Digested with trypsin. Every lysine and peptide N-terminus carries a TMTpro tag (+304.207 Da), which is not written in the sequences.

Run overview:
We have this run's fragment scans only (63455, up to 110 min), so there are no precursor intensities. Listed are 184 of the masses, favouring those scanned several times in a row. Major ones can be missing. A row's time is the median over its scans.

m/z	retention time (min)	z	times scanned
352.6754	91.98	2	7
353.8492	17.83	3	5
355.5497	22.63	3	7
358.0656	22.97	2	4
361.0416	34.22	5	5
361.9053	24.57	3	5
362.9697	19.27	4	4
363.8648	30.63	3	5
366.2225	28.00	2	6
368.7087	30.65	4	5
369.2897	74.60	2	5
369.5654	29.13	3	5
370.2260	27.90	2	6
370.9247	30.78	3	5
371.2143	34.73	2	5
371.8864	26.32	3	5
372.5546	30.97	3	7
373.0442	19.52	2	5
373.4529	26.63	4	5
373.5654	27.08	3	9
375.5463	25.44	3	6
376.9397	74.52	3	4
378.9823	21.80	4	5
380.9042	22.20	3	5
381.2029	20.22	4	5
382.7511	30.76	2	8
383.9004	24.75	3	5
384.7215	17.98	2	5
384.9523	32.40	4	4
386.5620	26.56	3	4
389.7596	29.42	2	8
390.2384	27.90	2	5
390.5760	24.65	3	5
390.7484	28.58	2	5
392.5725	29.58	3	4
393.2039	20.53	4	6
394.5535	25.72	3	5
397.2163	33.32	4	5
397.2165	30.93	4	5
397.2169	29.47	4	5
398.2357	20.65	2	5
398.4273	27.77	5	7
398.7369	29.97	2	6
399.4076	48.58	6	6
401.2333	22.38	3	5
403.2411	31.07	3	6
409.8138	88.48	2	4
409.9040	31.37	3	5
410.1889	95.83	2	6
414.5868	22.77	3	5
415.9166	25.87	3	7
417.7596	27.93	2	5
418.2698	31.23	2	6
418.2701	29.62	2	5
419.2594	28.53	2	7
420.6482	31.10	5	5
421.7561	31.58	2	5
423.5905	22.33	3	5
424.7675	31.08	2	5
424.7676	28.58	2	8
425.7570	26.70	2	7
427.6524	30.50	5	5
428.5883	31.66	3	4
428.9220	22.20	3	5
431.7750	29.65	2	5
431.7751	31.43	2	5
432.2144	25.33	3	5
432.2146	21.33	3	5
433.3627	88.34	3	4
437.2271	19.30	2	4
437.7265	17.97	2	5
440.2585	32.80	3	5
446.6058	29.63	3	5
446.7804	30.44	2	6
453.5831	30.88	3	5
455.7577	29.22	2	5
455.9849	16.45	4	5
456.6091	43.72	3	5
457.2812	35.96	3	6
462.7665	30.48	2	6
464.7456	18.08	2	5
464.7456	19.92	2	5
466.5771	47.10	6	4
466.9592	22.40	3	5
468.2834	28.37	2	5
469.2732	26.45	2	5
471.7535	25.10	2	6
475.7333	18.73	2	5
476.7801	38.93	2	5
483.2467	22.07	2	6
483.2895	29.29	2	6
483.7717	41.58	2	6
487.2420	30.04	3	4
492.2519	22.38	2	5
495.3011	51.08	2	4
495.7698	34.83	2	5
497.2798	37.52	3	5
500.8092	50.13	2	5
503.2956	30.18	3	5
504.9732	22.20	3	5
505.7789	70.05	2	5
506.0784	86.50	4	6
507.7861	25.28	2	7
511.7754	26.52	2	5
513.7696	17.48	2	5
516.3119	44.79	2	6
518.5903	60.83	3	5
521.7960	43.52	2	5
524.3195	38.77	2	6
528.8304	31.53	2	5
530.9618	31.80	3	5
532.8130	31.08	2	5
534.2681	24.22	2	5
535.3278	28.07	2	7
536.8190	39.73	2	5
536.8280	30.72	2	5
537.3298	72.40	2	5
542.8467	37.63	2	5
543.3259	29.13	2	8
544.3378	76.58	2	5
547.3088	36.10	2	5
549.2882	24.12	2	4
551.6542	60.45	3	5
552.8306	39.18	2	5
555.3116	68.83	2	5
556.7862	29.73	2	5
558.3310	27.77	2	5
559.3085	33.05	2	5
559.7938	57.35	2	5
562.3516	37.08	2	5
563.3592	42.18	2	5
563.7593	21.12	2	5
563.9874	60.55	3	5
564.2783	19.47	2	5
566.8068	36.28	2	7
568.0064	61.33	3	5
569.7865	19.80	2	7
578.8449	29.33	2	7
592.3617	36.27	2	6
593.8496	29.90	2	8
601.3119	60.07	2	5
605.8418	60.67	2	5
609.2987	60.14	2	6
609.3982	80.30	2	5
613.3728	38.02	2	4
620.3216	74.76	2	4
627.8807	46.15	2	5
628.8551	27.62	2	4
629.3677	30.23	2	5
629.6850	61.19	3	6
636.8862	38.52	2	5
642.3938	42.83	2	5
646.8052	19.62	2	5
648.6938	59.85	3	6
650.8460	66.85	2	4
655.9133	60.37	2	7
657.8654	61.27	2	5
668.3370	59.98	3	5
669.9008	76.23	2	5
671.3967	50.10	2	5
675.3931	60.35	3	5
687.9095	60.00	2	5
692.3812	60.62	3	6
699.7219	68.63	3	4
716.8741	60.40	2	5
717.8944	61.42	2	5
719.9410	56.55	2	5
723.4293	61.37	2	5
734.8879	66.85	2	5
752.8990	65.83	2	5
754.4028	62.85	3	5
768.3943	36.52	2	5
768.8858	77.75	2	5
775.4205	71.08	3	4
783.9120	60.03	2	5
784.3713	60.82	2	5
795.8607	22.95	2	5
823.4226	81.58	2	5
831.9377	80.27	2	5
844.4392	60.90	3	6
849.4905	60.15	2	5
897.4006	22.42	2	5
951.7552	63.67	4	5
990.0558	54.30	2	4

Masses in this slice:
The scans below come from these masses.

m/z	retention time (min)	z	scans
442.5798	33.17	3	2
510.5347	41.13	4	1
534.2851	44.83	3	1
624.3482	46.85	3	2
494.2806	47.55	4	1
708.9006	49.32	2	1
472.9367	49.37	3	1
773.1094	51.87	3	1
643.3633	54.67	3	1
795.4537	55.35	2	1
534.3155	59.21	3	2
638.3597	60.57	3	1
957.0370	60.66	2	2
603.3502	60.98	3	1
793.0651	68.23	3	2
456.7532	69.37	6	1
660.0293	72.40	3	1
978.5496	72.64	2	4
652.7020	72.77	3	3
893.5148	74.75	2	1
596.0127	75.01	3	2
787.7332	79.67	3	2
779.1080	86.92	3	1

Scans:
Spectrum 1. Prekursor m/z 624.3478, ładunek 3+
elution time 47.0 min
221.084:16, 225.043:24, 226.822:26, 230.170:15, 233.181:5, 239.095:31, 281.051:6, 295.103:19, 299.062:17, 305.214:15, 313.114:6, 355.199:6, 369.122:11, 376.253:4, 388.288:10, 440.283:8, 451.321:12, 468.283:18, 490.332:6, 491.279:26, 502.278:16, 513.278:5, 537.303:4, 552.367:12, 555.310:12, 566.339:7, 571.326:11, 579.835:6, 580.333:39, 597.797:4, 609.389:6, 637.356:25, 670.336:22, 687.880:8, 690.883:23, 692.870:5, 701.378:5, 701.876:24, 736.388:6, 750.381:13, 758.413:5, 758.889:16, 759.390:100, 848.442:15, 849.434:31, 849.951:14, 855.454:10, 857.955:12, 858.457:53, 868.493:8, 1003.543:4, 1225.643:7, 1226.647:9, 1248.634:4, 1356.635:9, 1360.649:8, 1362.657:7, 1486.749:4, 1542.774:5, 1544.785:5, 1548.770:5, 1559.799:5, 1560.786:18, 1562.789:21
Peptide: AN[Deamidated]QRLDNMATK
Posterior probability: 75%
Other contenders: anything else (prob. 25%)
Fragment assignments: {"305.214": "whole tag", "376.253": "b1", "451.321": "y1", "491.279": "b2", "502.278": "b6 2+", "552.367": "y2", "690.883": "y9 2+", "758.413": "b4-NH3", "868.493": "y5", "1003.543": "b6", "1248.634": "b8"}

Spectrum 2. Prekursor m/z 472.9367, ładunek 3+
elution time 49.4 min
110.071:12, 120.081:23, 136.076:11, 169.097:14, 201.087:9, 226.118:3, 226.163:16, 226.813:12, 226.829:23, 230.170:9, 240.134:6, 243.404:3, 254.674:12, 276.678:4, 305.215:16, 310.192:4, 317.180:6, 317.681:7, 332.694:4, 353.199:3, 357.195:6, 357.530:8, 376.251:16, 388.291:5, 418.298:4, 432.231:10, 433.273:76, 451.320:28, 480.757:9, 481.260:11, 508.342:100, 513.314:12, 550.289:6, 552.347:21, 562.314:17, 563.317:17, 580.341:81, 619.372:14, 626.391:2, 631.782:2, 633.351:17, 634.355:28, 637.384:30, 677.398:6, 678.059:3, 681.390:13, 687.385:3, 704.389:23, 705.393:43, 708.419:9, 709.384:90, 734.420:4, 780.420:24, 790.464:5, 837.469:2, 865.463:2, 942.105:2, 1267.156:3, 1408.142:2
Peptide: AGFEAEGK
Posterior probability: 99%
Fragment assignments: {"120.081": "imm(F)", "201.087": "internal EA", "226.163": "y1 2+", "254.674": "y2 2+", "305.215": "whole tag", "310.192": "y3-H2O 2+", "376.251": "b1", "433.273": "b2", "451.320": "y1", "508.342": "y2", "552.347": "a3", "580.341": "b3", "619.372": "y3-H2O", "637.384": "y3", "681.390": "a4", "708.419": "y4", "709.384": "b4", "780.420": "b5", "837.469": "y5"}

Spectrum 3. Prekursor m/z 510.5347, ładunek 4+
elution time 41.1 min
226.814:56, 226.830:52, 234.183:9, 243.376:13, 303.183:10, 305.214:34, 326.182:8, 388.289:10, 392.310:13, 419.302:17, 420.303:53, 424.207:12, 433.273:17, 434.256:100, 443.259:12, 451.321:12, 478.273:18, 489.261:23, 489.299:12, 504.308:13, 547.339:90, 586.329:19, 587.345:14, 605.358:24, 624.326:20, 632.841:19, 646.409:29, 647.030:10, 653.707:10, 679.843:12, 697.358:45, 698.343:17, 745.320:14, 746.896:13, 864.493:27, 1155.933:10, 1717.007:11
Peptide: ELVEQNHDKYR
Posterior probability: 99%
Fragment assignments: {"305.214": "whole tag", "434.256": "b1", "443.259": "y4 2+", "547.339": "b2", "624.326": "y7-NH3 2+", "632.841": "y7 2+", "646.409": "b3", "697.358": "y8 2+", "746.896": "y9 2+"}

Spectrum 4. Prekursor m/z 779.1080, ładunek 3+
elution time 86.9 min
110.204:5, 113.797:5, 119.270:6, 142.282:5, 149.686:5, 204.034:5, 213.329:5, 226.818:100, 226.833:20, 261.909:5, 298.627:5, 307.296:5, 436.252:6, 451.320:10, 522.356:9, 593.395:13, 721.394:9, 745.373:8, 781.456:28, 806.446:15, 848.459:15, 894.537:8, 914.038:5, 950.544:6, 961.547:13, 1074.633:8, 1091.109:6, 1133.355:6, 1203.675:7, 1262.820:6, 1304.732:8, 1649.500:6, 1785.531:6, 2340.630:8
Peptide: MNIGQILETHLGMAAK
Posterior probability: 99%
Fragment assignments: {"436.252": "b1", "451.320": "y1", "522.356": "y2", "593.395": "y3", "721.394": "b10 2+", "781.456": "y5", "806.446": "b12 2+", "848.459": "b5", "894.537": "y6", "950.544": "y15 2+", "961.547": "b6", "1074.633": "b7", "1203.675": "b8", "1304.732": "b9"}

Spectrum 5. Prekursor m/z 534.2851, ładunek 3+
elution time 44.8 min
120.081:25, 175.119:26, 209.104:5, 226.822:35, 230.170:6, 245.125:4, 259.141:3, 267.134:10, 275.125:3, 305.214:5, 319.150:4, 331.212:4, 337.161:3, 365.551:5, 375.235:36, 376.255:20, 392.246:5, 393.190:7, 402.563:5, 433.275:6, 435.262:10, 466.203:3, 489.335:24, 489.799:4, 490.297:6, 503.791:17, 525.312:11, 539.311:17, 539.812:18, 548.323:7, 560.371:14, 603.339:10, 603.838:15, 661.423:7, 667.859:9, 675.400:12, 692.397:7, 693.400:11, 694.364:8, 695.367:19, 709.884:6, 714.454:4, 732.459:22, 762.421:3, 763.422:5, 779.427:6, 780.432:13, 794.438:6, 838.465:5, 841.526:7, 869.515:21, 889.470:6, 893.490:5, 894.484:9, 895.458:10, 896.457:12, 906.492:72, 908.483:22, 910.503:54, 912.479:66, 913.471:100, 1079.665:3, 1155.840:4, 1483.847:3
Peptide: AIATAHHAQETF
Posterior probability: 99%
Fragment assignments: {"120.081": "imm(F)", "267.134": "y2", "305.214": "whole tag", "337.161": "internal HAQ", "376.255": "b1", "435.262": "b6 2+", "466.203": "internal HAQE", "489.335": "b2", "503.791": "b7 2+", "539.311": "b8 2+", "539.812": "b8 2+ M+1", "560.371": "b3", "603.339": "b9 2+", "603.838": "b9 2+ M+1", "661.423": "b4", "667.859": "b10 2+", "714.454": "b5-H2O", "732.459": "b5", "841.526": "a6", "869.515": "b6"}

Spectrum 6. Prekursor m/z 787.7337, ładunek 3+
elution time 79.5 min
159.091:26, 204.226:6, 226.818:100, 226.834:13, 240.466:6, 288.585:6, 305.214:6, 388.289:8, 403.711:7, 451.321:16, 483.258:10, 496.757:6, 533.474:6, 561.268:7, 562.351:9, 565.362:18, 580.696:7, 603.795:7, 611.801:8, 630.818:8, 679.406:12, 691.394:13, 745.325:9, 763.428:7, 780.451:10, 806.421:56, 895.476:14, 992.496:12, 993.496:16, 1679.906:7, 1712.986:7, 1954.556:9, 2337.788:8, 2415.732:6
Peptide: ASVEDWETMIDTNNK
Posterior probability: 99%
Fragment assignments: {"159.091": "imm(W)", "305.214": "whole tag", "451.321": "y1", "562.351": "b3", "565.362": "y2", "679.406": "y3", "691.394": "b4", "763.428": "y4-NH3", "780.451": "y4", "806.421": "b5", "895.476": "y5", "992.496": "b6"}

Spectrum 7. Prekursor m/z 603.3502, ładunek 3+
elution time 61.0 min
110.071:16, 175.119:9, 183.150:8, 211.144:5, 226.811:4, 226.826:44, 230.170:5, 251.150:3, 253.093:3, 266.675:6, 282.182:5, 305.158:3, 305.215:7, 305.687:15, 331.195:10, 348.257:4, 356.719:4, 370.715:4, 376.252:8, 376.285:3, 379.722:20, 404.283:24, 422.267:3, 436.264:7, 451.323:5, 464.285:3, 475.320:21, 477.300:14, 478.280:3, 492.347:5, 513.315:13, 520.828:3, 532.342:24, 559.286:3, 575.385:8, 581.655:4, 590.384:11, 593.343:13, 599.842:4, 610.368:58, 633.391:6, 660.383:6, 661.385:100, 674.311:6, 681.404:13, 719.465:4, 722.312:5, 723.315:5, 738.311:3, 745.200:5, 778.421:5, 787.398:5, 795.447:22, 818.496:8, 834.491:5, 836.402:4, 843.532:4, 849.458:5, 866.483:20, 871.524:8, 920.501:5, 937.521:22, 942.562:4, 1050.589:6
Peptide: VQEPLAANAPPQLR
Posterior probability: 99%
Fragment assignments: {"175.119": "y1", "183.150": "internal PL-CO", "211.144": "internal PL", "282.182": "internal PLA", "305.215": "whole tag", "305.687": "y5 2+", "376.285": "a1", "404.283": "b1", "513.315": "y4", "532.342": "b2", "593.343": "y5-NH3", "610.368": "y5", "633.391": "a3", "661.385": "b3", "681.404": "y6", "778.421": "y7-NH3", "795.447": "y7", "843.532": "a5", "849.458": "y8-NH3", "866.483": "y8", "871.524": "b5", "920.501": "y9-NH3", "937.521": "y9", "942.562": "b6"}

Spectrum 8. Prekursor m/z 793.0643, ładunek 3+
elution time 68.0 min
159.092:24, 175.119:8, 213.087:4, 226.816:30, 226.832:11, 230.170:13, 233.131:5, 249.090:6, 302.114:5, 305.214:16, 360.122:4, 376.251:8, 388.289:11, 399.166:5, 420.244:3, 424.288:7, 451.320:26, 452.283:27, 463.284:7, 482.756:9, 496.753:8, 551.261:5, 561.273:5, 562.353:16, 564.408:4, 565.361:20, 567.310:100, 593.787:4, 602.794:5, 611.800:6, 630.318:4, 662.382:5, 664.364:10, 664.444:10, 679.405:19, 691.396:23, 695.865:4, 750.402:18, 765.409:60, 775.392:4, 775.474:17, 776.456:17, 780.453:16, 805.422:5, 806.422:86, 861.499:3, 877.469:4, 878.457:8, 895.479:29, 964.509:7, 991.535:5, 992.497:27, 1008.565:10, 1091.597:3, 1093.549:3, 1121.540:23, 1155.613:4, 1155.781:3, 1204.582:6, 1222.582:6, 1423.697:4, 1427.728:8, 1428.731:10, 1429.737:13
Against scan 6, this peptide measures about 15.99 Da heavier. The peaks in common include that scan's b4, b5, b6, y1, y2, y3, y4 and y5.
Peptide: ASVEDWETM[Oxidation]IDTNNK
Posterior probability: 99%
Fragment assignments: {"159.092": "imm(W)", "249.090": "internal TM[Oxidation]", "302.114": "internal DW", "305.214": "whole tag", "376.251": "b1", "451.320": "y1", "463.284": "b2", "562.353": "b3", "565.361": "y2", "662.382": "y3-NH3", "679.405": "y3", "691.396": "b4", "780.453": "y4", "806.422": "b5", "877.469": "y5-H2O", "878.457": "y5-NH3", "895.479": "y5", "964.509": "a6", "991.535": "y6-NH3", "992.497": "b6", "1008.565": "y6", "1091.597": "y7-CH4SO", "1093.549": "a7", "1121.540": "b7", "1155.613": "y7", "1204.582": "b8-H2O", "1222.582": "b8"}

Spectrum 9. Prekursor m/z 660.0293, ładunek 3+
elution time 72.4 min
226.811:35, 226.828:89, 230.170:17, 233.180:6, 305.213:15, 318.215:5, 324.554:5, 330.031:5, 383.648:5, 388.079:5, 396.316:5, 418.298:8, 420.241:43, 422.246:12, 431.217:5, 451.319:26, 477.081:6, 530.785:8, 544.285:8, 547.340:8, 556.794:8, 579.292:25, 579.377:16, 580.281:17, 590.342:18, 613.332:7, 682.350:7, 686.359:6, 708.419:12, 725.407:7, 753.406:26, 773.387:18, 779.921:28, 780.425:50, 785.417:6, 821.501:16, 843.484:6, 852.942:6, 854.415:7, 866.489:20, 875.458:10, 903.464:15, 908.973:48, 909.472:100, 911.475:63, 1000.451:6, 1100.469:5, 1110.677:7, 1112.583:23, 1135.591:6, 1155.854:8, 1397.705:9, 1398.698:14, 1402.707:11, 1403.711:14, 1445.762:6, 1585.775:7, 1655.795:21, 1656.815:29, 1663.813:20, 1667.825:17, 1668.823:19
Peptide: unassigned

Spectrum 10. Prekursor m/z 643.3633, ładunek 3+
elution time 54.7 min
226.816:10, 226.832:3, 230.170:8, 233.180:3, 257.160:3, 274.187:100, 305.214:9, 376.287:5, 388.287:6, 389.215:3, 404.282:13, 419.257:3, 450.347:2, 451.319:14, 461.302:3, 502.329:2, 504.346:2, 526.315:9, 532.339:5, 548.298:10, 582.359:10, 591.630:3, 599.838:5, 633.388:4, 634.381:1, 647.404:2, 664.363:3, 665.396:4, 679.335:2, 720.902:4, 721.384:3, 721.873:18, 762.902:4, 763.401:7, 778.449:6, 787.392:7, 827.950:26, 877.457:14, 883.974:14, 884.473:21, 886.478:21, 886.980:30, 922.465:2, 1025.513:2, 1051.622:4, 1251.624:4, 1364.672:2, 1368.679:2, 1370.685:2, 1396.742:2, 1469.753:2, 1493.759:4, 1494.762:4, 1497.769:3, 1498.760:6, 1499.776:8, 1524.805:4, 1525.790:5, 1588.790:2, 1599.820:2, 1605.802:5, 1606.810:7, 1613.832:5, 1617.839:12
Peptide: VGATEDMKVDVR
Posterior probability: 99%
Fragment assignments: {"257.160": "y2-NH3", "274.187": "y2", "305.214": "whole tag", "376.287": "a1", "389.215": "y3", "404.282": "b1", "461.302": "b2", "504.346": "a3", "526.315": "y6 2+", "532.339": "b3", "633.388": "b4", "647.404": "internal KVD", "720.902": "b8 2+", "762.902": "y11 2+", "763.401": "y11 2+ M+1", "778.449": "internal DMKV", "827.950": "b10 2+", "877.457": "b6", "1051.622": "y6", "1396.742": "y9", "1524.805": "y11"}

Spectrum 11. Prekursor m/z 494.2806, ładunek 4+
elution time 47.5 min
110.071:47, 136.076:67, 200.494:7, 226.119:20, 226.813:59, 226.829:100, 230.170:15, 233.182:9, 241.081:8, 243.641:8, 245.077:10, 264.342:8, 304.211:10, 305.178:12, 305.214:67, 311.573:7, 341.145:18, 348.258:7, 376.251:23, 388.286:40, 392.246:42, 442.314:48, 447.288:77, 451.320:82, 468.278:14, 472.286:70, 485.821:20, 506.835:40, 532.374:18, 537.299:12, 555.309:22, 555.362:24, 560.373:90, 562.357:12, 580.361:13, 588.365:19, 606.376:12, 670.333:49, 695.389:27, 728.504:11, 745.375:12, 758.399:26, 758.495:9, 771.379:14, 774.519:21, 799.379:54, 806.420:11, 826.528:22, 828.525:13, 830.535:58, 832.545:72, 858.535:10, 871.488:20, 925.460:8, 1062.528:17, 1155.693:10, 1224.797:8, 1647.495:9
Peptide: SYDEYEKK
Posterior probability: 99%
Fragment assignments: {"136.076": "imm(Y)", "305.214": "whole tag", "392.246": "b1", "442.314": "y2 2+", "451.320": "y1", "506.835": "y3 2+", "537.299": "b2-H2O", "555.309": "b2", "588.365": "y4 2+", "670.333": "b3", "771.379": "a4", "799.379": "b4"}

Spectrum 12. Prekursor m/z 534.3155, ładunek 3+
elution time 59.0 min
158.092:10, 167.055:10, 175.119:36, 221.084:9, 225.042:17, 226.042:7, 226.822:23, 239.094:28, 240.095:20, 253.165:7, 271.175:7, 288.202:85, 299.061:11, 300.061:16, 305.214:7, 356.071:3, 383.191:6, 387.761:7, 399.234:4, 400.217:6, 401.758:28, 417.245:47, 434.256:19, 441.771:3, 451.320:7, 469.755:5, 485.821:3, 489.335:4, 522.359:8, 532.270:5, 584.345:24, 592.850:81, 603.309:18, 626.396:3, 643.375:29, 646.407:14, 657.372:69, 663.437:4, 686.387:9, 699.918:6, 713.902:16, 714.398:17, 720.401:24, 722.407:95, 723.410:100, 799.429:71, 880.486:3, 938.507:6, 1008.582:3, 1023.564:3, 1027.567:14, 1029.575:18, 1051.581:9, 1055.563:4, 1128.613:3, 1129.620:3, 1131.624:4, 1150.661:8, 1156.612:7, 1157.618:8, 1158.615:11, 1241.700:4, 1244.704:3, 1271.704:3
Peptide: EVLRPVADELR
Posterior probability: 99%
Fragment assignments: {"158.092": "y1-NH3", "175.119": "y1", "271.175": "y2-NH3", "288.202": "y2", "305.214": "whole tag", "383.191": "internal PVAD", "399.234": "y3-H2O", "400.217": "y7 2+", "401.758": "b4 2+", "417.245": "y3", "434.256": "b1", "441.771": "b5-NH3 2+", "469.755": "y8-NH3 2+", "532.270": "y4", "584.345": "y10 2+", "592.850": "b8 2+", "603.309": "y5", "646.407": "b3", "657.372": "b9 2+", "799.429": "y7", "938.507": "y8-NH3", "1051.581": "y9-NH3", "1150.661": "y10-NH3"}

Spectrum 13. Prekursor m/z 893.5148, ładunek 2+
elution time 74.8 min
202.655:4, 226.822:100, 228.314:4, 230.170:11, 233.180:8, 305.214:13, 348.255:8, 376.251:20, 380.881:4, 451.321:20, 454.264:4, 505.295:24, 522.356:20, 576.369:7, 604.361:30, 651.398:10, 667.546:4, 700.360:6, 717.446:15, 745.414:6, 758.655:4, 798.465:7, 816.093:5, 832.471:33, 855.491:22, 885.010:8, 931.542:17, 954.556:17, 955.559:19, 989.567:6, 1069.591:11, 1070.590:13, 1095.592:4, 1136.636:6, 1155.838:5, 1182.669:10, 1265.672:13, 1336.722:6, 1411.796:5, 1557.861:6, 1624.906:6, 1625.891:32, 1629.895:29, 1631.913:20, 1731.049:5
Peptide: AEVIDVGFEAK
Posterior probability: 99%
Fragment assignments: {"305.214": "whole tag", "348.255": "a1", "376.251": "b1", "451.321": "y1", "505.295": "b2", "522.356": "y2", "576.369": "a3", "604.361": "b3", "651.398": "y3", "717.446": "b4", "798.465": "y4", "832.471": "b5", "855.491": "y5", "885.010": "parent-NH3 2+", "931.542": "b6", "954.556": "y6", "955.559": "y6 M+1", "1069.591": "y7", "1070.590": "y7 M+1", "1182.669": "y8"}

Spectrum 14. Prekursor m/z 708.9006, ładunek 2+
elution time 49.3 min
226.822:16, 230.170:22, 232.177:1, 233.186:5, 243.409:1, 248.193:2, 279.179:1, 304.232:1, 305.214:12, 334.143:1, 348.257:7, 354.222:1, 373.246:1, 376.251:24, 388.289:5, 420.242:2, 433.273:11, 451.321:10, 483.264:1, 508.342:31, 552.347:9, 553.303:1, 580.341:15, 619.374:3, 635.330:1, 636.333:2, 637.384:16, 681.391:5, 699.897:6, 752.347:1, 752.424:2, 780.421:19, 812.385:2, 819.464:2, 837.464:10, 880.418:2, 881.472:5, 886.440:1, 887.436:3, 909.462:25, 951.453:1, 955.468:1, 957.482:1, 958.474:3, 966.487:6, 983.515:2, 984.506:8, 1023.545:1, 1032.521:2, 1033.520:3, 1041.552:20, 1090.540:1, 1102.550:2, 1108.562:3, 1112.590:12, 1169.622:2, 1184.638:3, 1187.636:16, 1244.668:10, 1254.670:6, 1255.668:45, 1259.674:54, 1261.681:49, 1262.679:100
Same neutral mass as scan 2, in a different charge state and at about the same time. The peaks in common include that scan's b1, b2, b3, b5, y1, y2, y3 and y5.
Peptide: AGFEAEGK
Posterior probability: 99%
Fragment assignments: {"305.214": "whole tag", "348.257": "a1", "376.251": "b1", "433.273": "b2", "451.321": "y1", "508.342": "y2", "552.347": "a3", "580.341": "b3", "619.374": "y3-H2O", "637.384": "y3", "699.897": "parent-H2O 2+", "752.424": "a5", "780.421": "b5", "837.464": "y5", "881.472": "a6", "909.462": "b6", "966.487": "b7", "1023.545": "y7-H2O", "1041.552": "y7"}

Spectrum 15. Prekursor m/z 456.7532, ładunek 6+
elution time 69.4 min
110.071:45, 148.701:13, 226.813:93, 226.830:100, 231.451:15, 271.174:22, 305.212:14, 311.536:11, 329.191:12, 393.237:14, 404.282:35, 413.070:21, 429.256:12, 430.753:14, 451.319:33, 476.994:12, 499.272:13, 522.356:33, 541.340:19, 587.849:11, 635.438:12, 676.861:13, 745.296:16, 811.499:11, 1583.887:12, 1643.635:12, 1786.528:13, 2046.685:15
Peptide: VHMLPDFVHFNHNAHIAK
Posterior probability: 90%
Fragment assignments: {"110.071": "imm(H)", "271.174": "b2 2+", "305.212": "whole tag", "393.237": "b4 2+", "404.282": "b1", "451.319": "y1", "499.272": "b6 2+", "522.356": "y2", "541.340": "b2", "635.438": "y3"}

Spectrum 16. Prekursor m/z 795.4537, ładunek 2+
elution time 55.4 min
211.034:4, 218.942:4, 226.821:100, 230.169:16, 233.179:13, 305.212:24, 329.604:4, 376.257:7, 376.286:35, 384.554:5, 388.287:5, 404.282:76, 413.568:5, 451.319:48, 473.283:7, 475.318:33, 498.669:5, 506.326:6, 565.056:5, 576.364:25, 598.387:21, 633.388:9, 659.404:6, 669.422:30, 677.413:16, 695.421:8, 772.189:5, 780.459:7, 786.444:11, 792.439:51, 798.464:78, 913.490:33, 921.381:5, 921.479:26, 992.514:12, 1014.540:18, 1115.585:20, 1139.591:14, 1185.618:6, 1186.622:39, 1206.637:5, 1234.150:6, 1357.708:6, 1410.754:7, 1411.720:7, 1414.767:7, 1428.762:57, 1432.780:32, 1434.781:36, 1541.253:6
Peptide: ALSSEEAFK
Posterior probability: 90%
Fragment assignments: {"305.212": "whole tag", "451.319": "y1", "576.364": "b3", "598.387": "y2", "669.422": "y3", "780.459": "y4-H2O", "786.444": "parent-H2O 2+", "792.439": "b5", "798.464": "y4", "921.479": "b6", "992.514": "b7", "1014.540": "y6", "1139.591": "b8"}

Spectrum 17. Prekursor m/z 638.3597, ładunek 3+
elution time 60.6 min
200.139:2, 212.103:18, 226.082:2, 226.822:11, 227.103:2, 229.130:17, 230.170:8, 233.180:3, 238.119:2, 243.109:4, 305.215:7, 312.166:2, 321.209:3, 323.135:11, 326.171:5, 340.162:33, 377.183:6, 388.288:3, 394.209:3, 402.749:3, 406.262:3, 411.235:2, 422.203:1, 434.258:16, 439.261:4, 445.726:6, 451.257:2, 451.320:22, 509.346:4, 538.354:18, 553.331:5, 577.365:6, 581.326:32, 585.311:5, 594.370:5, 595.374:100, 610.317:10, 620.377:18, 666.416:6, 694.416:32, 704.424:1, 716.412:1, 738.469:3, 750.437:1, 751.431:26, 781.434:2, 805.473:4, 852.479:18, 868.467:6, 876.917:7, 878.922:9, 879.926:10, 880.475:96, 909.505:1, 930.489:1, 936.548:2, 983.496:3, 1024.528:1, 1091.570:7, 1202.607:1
Peptide: EFIGEPNQVGSK
Posterior probability: 99%
Fragment assignments: {"212.103": "internal PN", "227.103": "internal EP", "243.109": "internal NQ", "305.215": "whole tag", "340.162": "internal PNQ", "402.749": "y5-H2O 2+", "406.262": "a1", "434.258": "b1", "451.320": "y1", "538.354": "y2", "553.331": "a2", "577.365": "y3-H2O", "581.326": "b2", "595.374": "y3", "666.416": "a3", "694.416": "b3", "751.431": "b4", "805.473": "y5-NH3", "852.479": "a5", "880.475": "b5", "936.548": "y6", "1091.570": "b7", "1202.607": "b8-NH3"}

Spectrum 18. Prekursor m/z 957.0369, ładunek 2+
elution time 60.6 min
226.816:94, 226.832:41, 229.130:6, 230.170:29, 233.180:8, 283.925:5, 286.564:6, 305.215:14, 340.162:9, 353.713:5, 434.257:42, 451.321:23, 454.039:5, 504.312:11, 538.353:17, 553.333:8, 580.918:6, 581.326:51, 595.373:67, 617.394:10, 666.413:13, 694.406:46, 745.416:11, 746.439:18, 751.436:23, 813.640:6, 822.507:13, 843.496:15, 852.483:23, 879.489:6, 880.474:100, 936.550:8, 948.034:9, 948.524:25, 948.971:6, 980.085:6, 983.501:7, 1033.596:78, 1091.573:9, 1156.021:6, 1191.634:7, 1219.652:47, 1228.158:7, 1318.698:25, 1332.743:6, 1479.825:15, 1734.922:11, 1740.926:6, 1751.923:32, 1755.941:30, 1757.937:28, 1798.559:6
Same neutral mass as scan 17, at another charge and at about the same time. Shared peaks include that scan's b3, b4, b5, b7, y1, y2, y3 and y6.
Peptide: EFIGEPNQVGSK
Posterior probability: 99%
Fragment assignments: {"305.215": "whole tag", "340.162": "internal PNQ", "434.257": "b1", "451.321": "y1", "538.353": "y2", "553.333": "a2", "581.326": "b2", "595.373": "y3", "666.413": "a3", "694.406": "b3", "751.436": "b4", "822.507": "y5", "852.483": "a5", "880.474": "b5", "936.550": "y6", "948.034": "parent-H2O 2+", "948.524": "parent-NH3 2+", "1033.596": "y7", "1091.573": "b7", "1318.698": "b9", "1332.743": "y10", "1479.825": "y11"}

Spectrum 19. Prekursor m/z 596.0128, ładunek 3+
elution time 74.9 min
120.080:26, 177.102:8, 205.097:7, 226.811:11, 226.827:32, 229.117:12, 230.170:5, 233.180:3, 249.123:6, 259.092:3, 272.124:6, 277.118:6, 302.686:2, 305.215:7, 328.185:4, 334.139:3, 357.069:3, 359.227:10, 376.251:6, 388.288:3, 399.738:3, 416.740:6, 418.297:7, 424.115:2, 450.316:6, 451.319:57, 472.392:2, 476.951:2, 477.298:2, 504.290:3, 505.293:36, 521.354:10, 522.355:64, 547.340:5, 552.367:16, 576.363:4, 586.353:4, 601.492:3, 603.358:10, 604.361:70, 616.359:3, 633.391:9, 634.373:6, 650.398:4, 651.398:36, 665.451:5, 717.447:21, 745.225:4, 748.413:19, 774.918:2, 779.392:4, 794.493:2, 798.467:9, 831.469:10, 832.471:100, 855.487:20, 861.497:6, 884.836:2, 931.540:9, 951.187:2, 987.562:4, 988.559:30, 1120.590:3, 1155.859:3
The same neutral mass as scan 13, at another charge and at about the same time. Recurring here: that scan's b4, b5, b6, y1, y2, y3, y4 and y5.
Peptide: AEVIDVGFEAK
Posterior probability: 99%
Fragment assignments: {"120.080": "imm(F)", "177.102": "internal GF-CO", "205.097": "internal GF", "229.117": "internal EV", "249.123": "internal FE-CO", "272.124": "internal DVG", "277.118": "internal FE", "305.215": "whole tag", "328.185": "internal VID", "334.139": "internal GFE", "376.251": "b1", "399.738": "y4 2+", "451.319": "y1", "477.298": "a2", "505.293": "b2", "522.355": "y2", "576.363": "a3", "586.353": "b3-H2O", "604.361": "b3", "633.391": "y3-H2O", "634.373": "y3-NH3", "651.398": "y3", "717.447": "b4", "798.467": "y4", "832.471": "b5", "855.487": "y5", "931.540": "b6", "988.559": "b7"}

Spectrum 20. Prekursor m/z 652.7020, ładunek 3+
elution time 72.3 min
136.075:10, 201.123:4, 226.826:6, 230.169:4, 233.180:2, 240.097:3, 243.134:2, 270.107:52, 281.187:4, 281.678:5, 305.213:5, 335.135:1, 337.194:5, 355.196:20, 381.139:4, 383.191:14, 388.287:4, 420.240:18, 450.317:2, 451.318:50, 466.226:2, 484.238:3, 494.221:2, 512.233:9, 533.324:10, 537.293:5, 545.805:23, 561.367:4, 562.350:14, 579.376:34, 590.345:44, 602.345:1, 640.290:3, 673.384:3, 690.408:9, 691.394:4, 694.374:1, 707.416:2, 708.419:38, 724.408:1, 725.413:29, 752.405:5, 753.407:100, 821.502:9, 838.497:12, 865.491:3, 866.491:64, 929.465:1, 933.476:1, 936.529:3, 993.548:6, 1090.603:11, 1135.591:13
Peptide: DIGYLPGDIEQK
Posterior probability: 99%
Fragment assignments: {"136.075": "imm(Y)", "243.134": "internal IE", "270.107": "internal PGD", "281.678": "y2-NH3 2+", "305.213": "whole tag", "383.191": "internal LPGD", "420.240": "b1", "451.318": "y1", "512.233": "internal PGDIE", "533.324": "b2", "537.293": "y7-NH3 2+", "545.805": "y7 2+", "561.367": "y2-H2O", "562.350": "a3", "579.376": "y2", "590.345": "b3", "602.345": "y8 2+", "640.290": "internal PGDIEQ", "690.408": "y3-H2O", "691.394": "y3-NH3", "708.419": "y3", "725.413": "a4", "753.407": "b4", "821.502": "y4", "838.497": "a5", "866.491": "b5", "936.529": "y5", "993.548": "y6", "1090.603": "y7", "1135.591": "b8"}

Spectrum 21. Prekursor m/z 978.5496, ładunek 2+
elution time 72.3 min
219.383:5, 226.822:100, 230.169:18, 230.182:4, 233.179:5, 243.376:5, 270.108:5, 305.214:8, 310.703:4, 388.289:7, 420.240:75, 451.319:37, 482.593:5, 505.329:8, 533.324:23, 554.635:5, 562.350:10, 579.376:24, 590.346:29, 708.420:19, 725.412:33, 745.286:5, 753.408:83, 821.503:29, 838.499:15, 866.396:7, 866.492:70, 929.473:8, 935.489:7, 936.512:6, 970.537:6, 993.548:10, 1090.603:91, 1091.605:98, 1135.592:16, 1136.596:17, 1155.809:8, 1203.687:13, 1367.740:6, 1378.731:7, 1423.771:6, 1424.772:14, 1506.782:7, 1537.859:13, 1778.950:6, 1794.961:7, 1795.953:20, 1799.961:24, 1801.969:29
The same neutral mass as scan 20, in a different charge state and at about the same time. The peaks in common include scan 20's b5, b8, y1, y2, y3, y4, y6 and y7.
Peptide: DIGYLPGDIEQK
Posterior probability: 99%
Fragment assignments: {"270.108": "internal PGD", "305.214": "whole tag", "420.240": "b1", "451.319": "y1", "505.329": "a2", "533.324": "b2", "562.350": "a3", "579.376": "y2", "590.346": "b3", "708.420": "y3", "725.412": "a4", "753.408": "b4", "821.503": "y4", "838.499": "a5", "866.492": "b5", "993.548": "y6", "1090.603": "y7", "1091.605": "y7 M+1", "1135.592": "b8", "1136.596": "b8 M+1", "1203.687": "y8", "1423.771": "y10"}

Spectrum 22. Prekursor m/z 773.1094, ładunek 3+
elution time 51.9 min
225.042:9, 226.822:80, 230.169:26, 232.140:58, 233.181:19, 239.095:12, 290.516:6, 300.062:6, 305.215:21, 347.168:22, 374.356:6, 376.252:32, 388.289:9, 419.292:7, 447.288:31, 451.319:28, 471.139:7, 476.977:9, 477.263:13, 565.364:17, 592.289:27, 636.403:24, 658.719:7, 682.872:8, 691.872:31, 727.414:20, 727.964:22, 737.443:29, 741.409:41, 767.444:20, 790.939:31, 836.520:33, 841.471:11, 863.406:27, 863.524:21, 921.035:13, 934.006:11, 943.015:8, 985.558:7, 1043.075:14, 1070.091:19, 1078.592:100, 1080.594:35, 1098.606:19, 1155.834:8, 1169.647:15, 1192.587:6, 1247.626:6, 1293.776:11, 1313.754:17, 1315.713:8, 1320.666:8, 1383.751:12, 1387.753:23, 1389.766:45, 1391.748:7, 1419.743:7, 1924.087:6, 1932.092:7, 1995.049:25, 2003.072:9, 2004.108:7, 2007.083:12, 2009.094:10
Peptide: GDDGVDKSVVTANK
Posterior probability: 99%
Fragment assignments: {"305.215": "whole tag", "451.319": "y1", "477.263": "b2", "565.364": "y2", "592.289": "b3", "636.403": "y3", "682.872": "b8-H2O 2+", "691.872": "b8 2+", "727.964": "y8 2+", "737.443": "y4", "741.409": "b9 2+", "767.444": "parent-NH3 3+", "790.939": "b10 2+", "836.520": "y5", "841.471": "b11 2+", "863.406": "b6", "863.524": "y11 2+", "921.035": "y12 2+", "934.006": "b13 2+"}

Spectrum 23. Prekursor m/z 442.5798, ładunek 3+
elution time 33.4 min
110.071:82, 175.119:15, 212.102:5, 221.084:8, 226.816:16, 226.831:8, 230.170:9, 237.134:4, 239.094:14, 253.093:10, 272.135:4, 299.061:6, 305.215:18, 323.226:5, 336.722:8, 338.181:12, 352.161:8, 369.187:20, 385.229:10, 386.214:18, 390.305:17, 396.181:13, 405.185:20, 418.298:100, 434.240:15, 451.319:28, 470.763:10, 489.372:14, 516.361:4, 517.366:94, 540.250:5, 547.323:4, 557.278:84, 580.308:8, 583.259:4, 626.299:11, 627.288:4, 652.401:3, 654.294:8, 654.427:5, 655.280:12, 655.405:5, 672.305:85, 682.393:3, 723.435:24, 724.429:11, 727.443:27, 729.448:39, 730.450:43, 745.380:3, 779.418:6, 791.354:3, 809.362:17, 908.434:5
Peptide: LVHN[Deamidated]GNPNR
Posterior probability: 99%
Fragment assignments: {"110.071": "imm(H)", "175.119": "y1", "212.102": "internal NP", "237.134": "internal VH", "253.093": "internal HN[Deamidated]", "272.135": "y2-NH3", "305.215": "whole tag", "352.161": "internal VHN[Deamidated]", "369.187": "y3-NH3", "385.229": "b4 2+", "386.214": "y3", "390.305": "a1", "405.185": "y7 2+", "418.298": "b1", "470.763": "b6 2+", "489.372": "a2", "517.366": "b2", "540.250": "y5-NH3", "557.278": "y5", "654.427": "b3", "655.280": "y6-NH3", "672.305": "y6", "809.362": "y7", "908.434": "y8"}

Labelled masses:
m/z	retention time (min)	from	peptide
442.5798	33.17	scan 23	LVHN[Deamidated]GNPNR
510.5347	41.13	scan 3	ELVEQNHDKYR
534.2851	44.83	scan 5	AIATAHHAQETF
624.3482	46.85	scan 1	AN[Deamidated]QRLDNMATK (uncertain)
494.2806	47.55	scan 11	SYDEYEKK
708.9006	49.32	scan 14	AGFEAEGK
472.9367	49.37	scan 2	AGFEAEGK
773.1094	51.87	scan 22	GDDGVDKSVVTANK
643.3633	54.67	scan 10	VGATEDMKVDVR
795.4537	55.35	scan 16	ALSSEEAFK
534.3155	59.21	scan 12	EVLRPVADELR
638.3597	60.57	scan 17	EFIGEPNQVGSK
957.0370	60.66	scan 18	EFIGEPNQVGSK
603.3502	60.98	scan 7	VQEPLAANAPPQLR
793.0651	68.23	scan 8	ASVEDWETM[Oxidation]IDTNNK
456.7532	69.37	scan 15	VHMLPDFVHFNHNAHIAK
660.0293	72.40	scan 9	unknown
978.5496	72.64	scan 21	DIGYLPGDIEQK
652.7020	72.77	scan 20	DIGYLPGDIEQK
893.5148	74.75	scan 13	AEVIDVGFEAK
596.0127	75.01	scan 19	AEVIDVGFEAK
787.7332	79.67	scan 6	ASVEDWETMIDTNNK
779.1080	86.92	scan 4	MNIGQILETHLGMAAK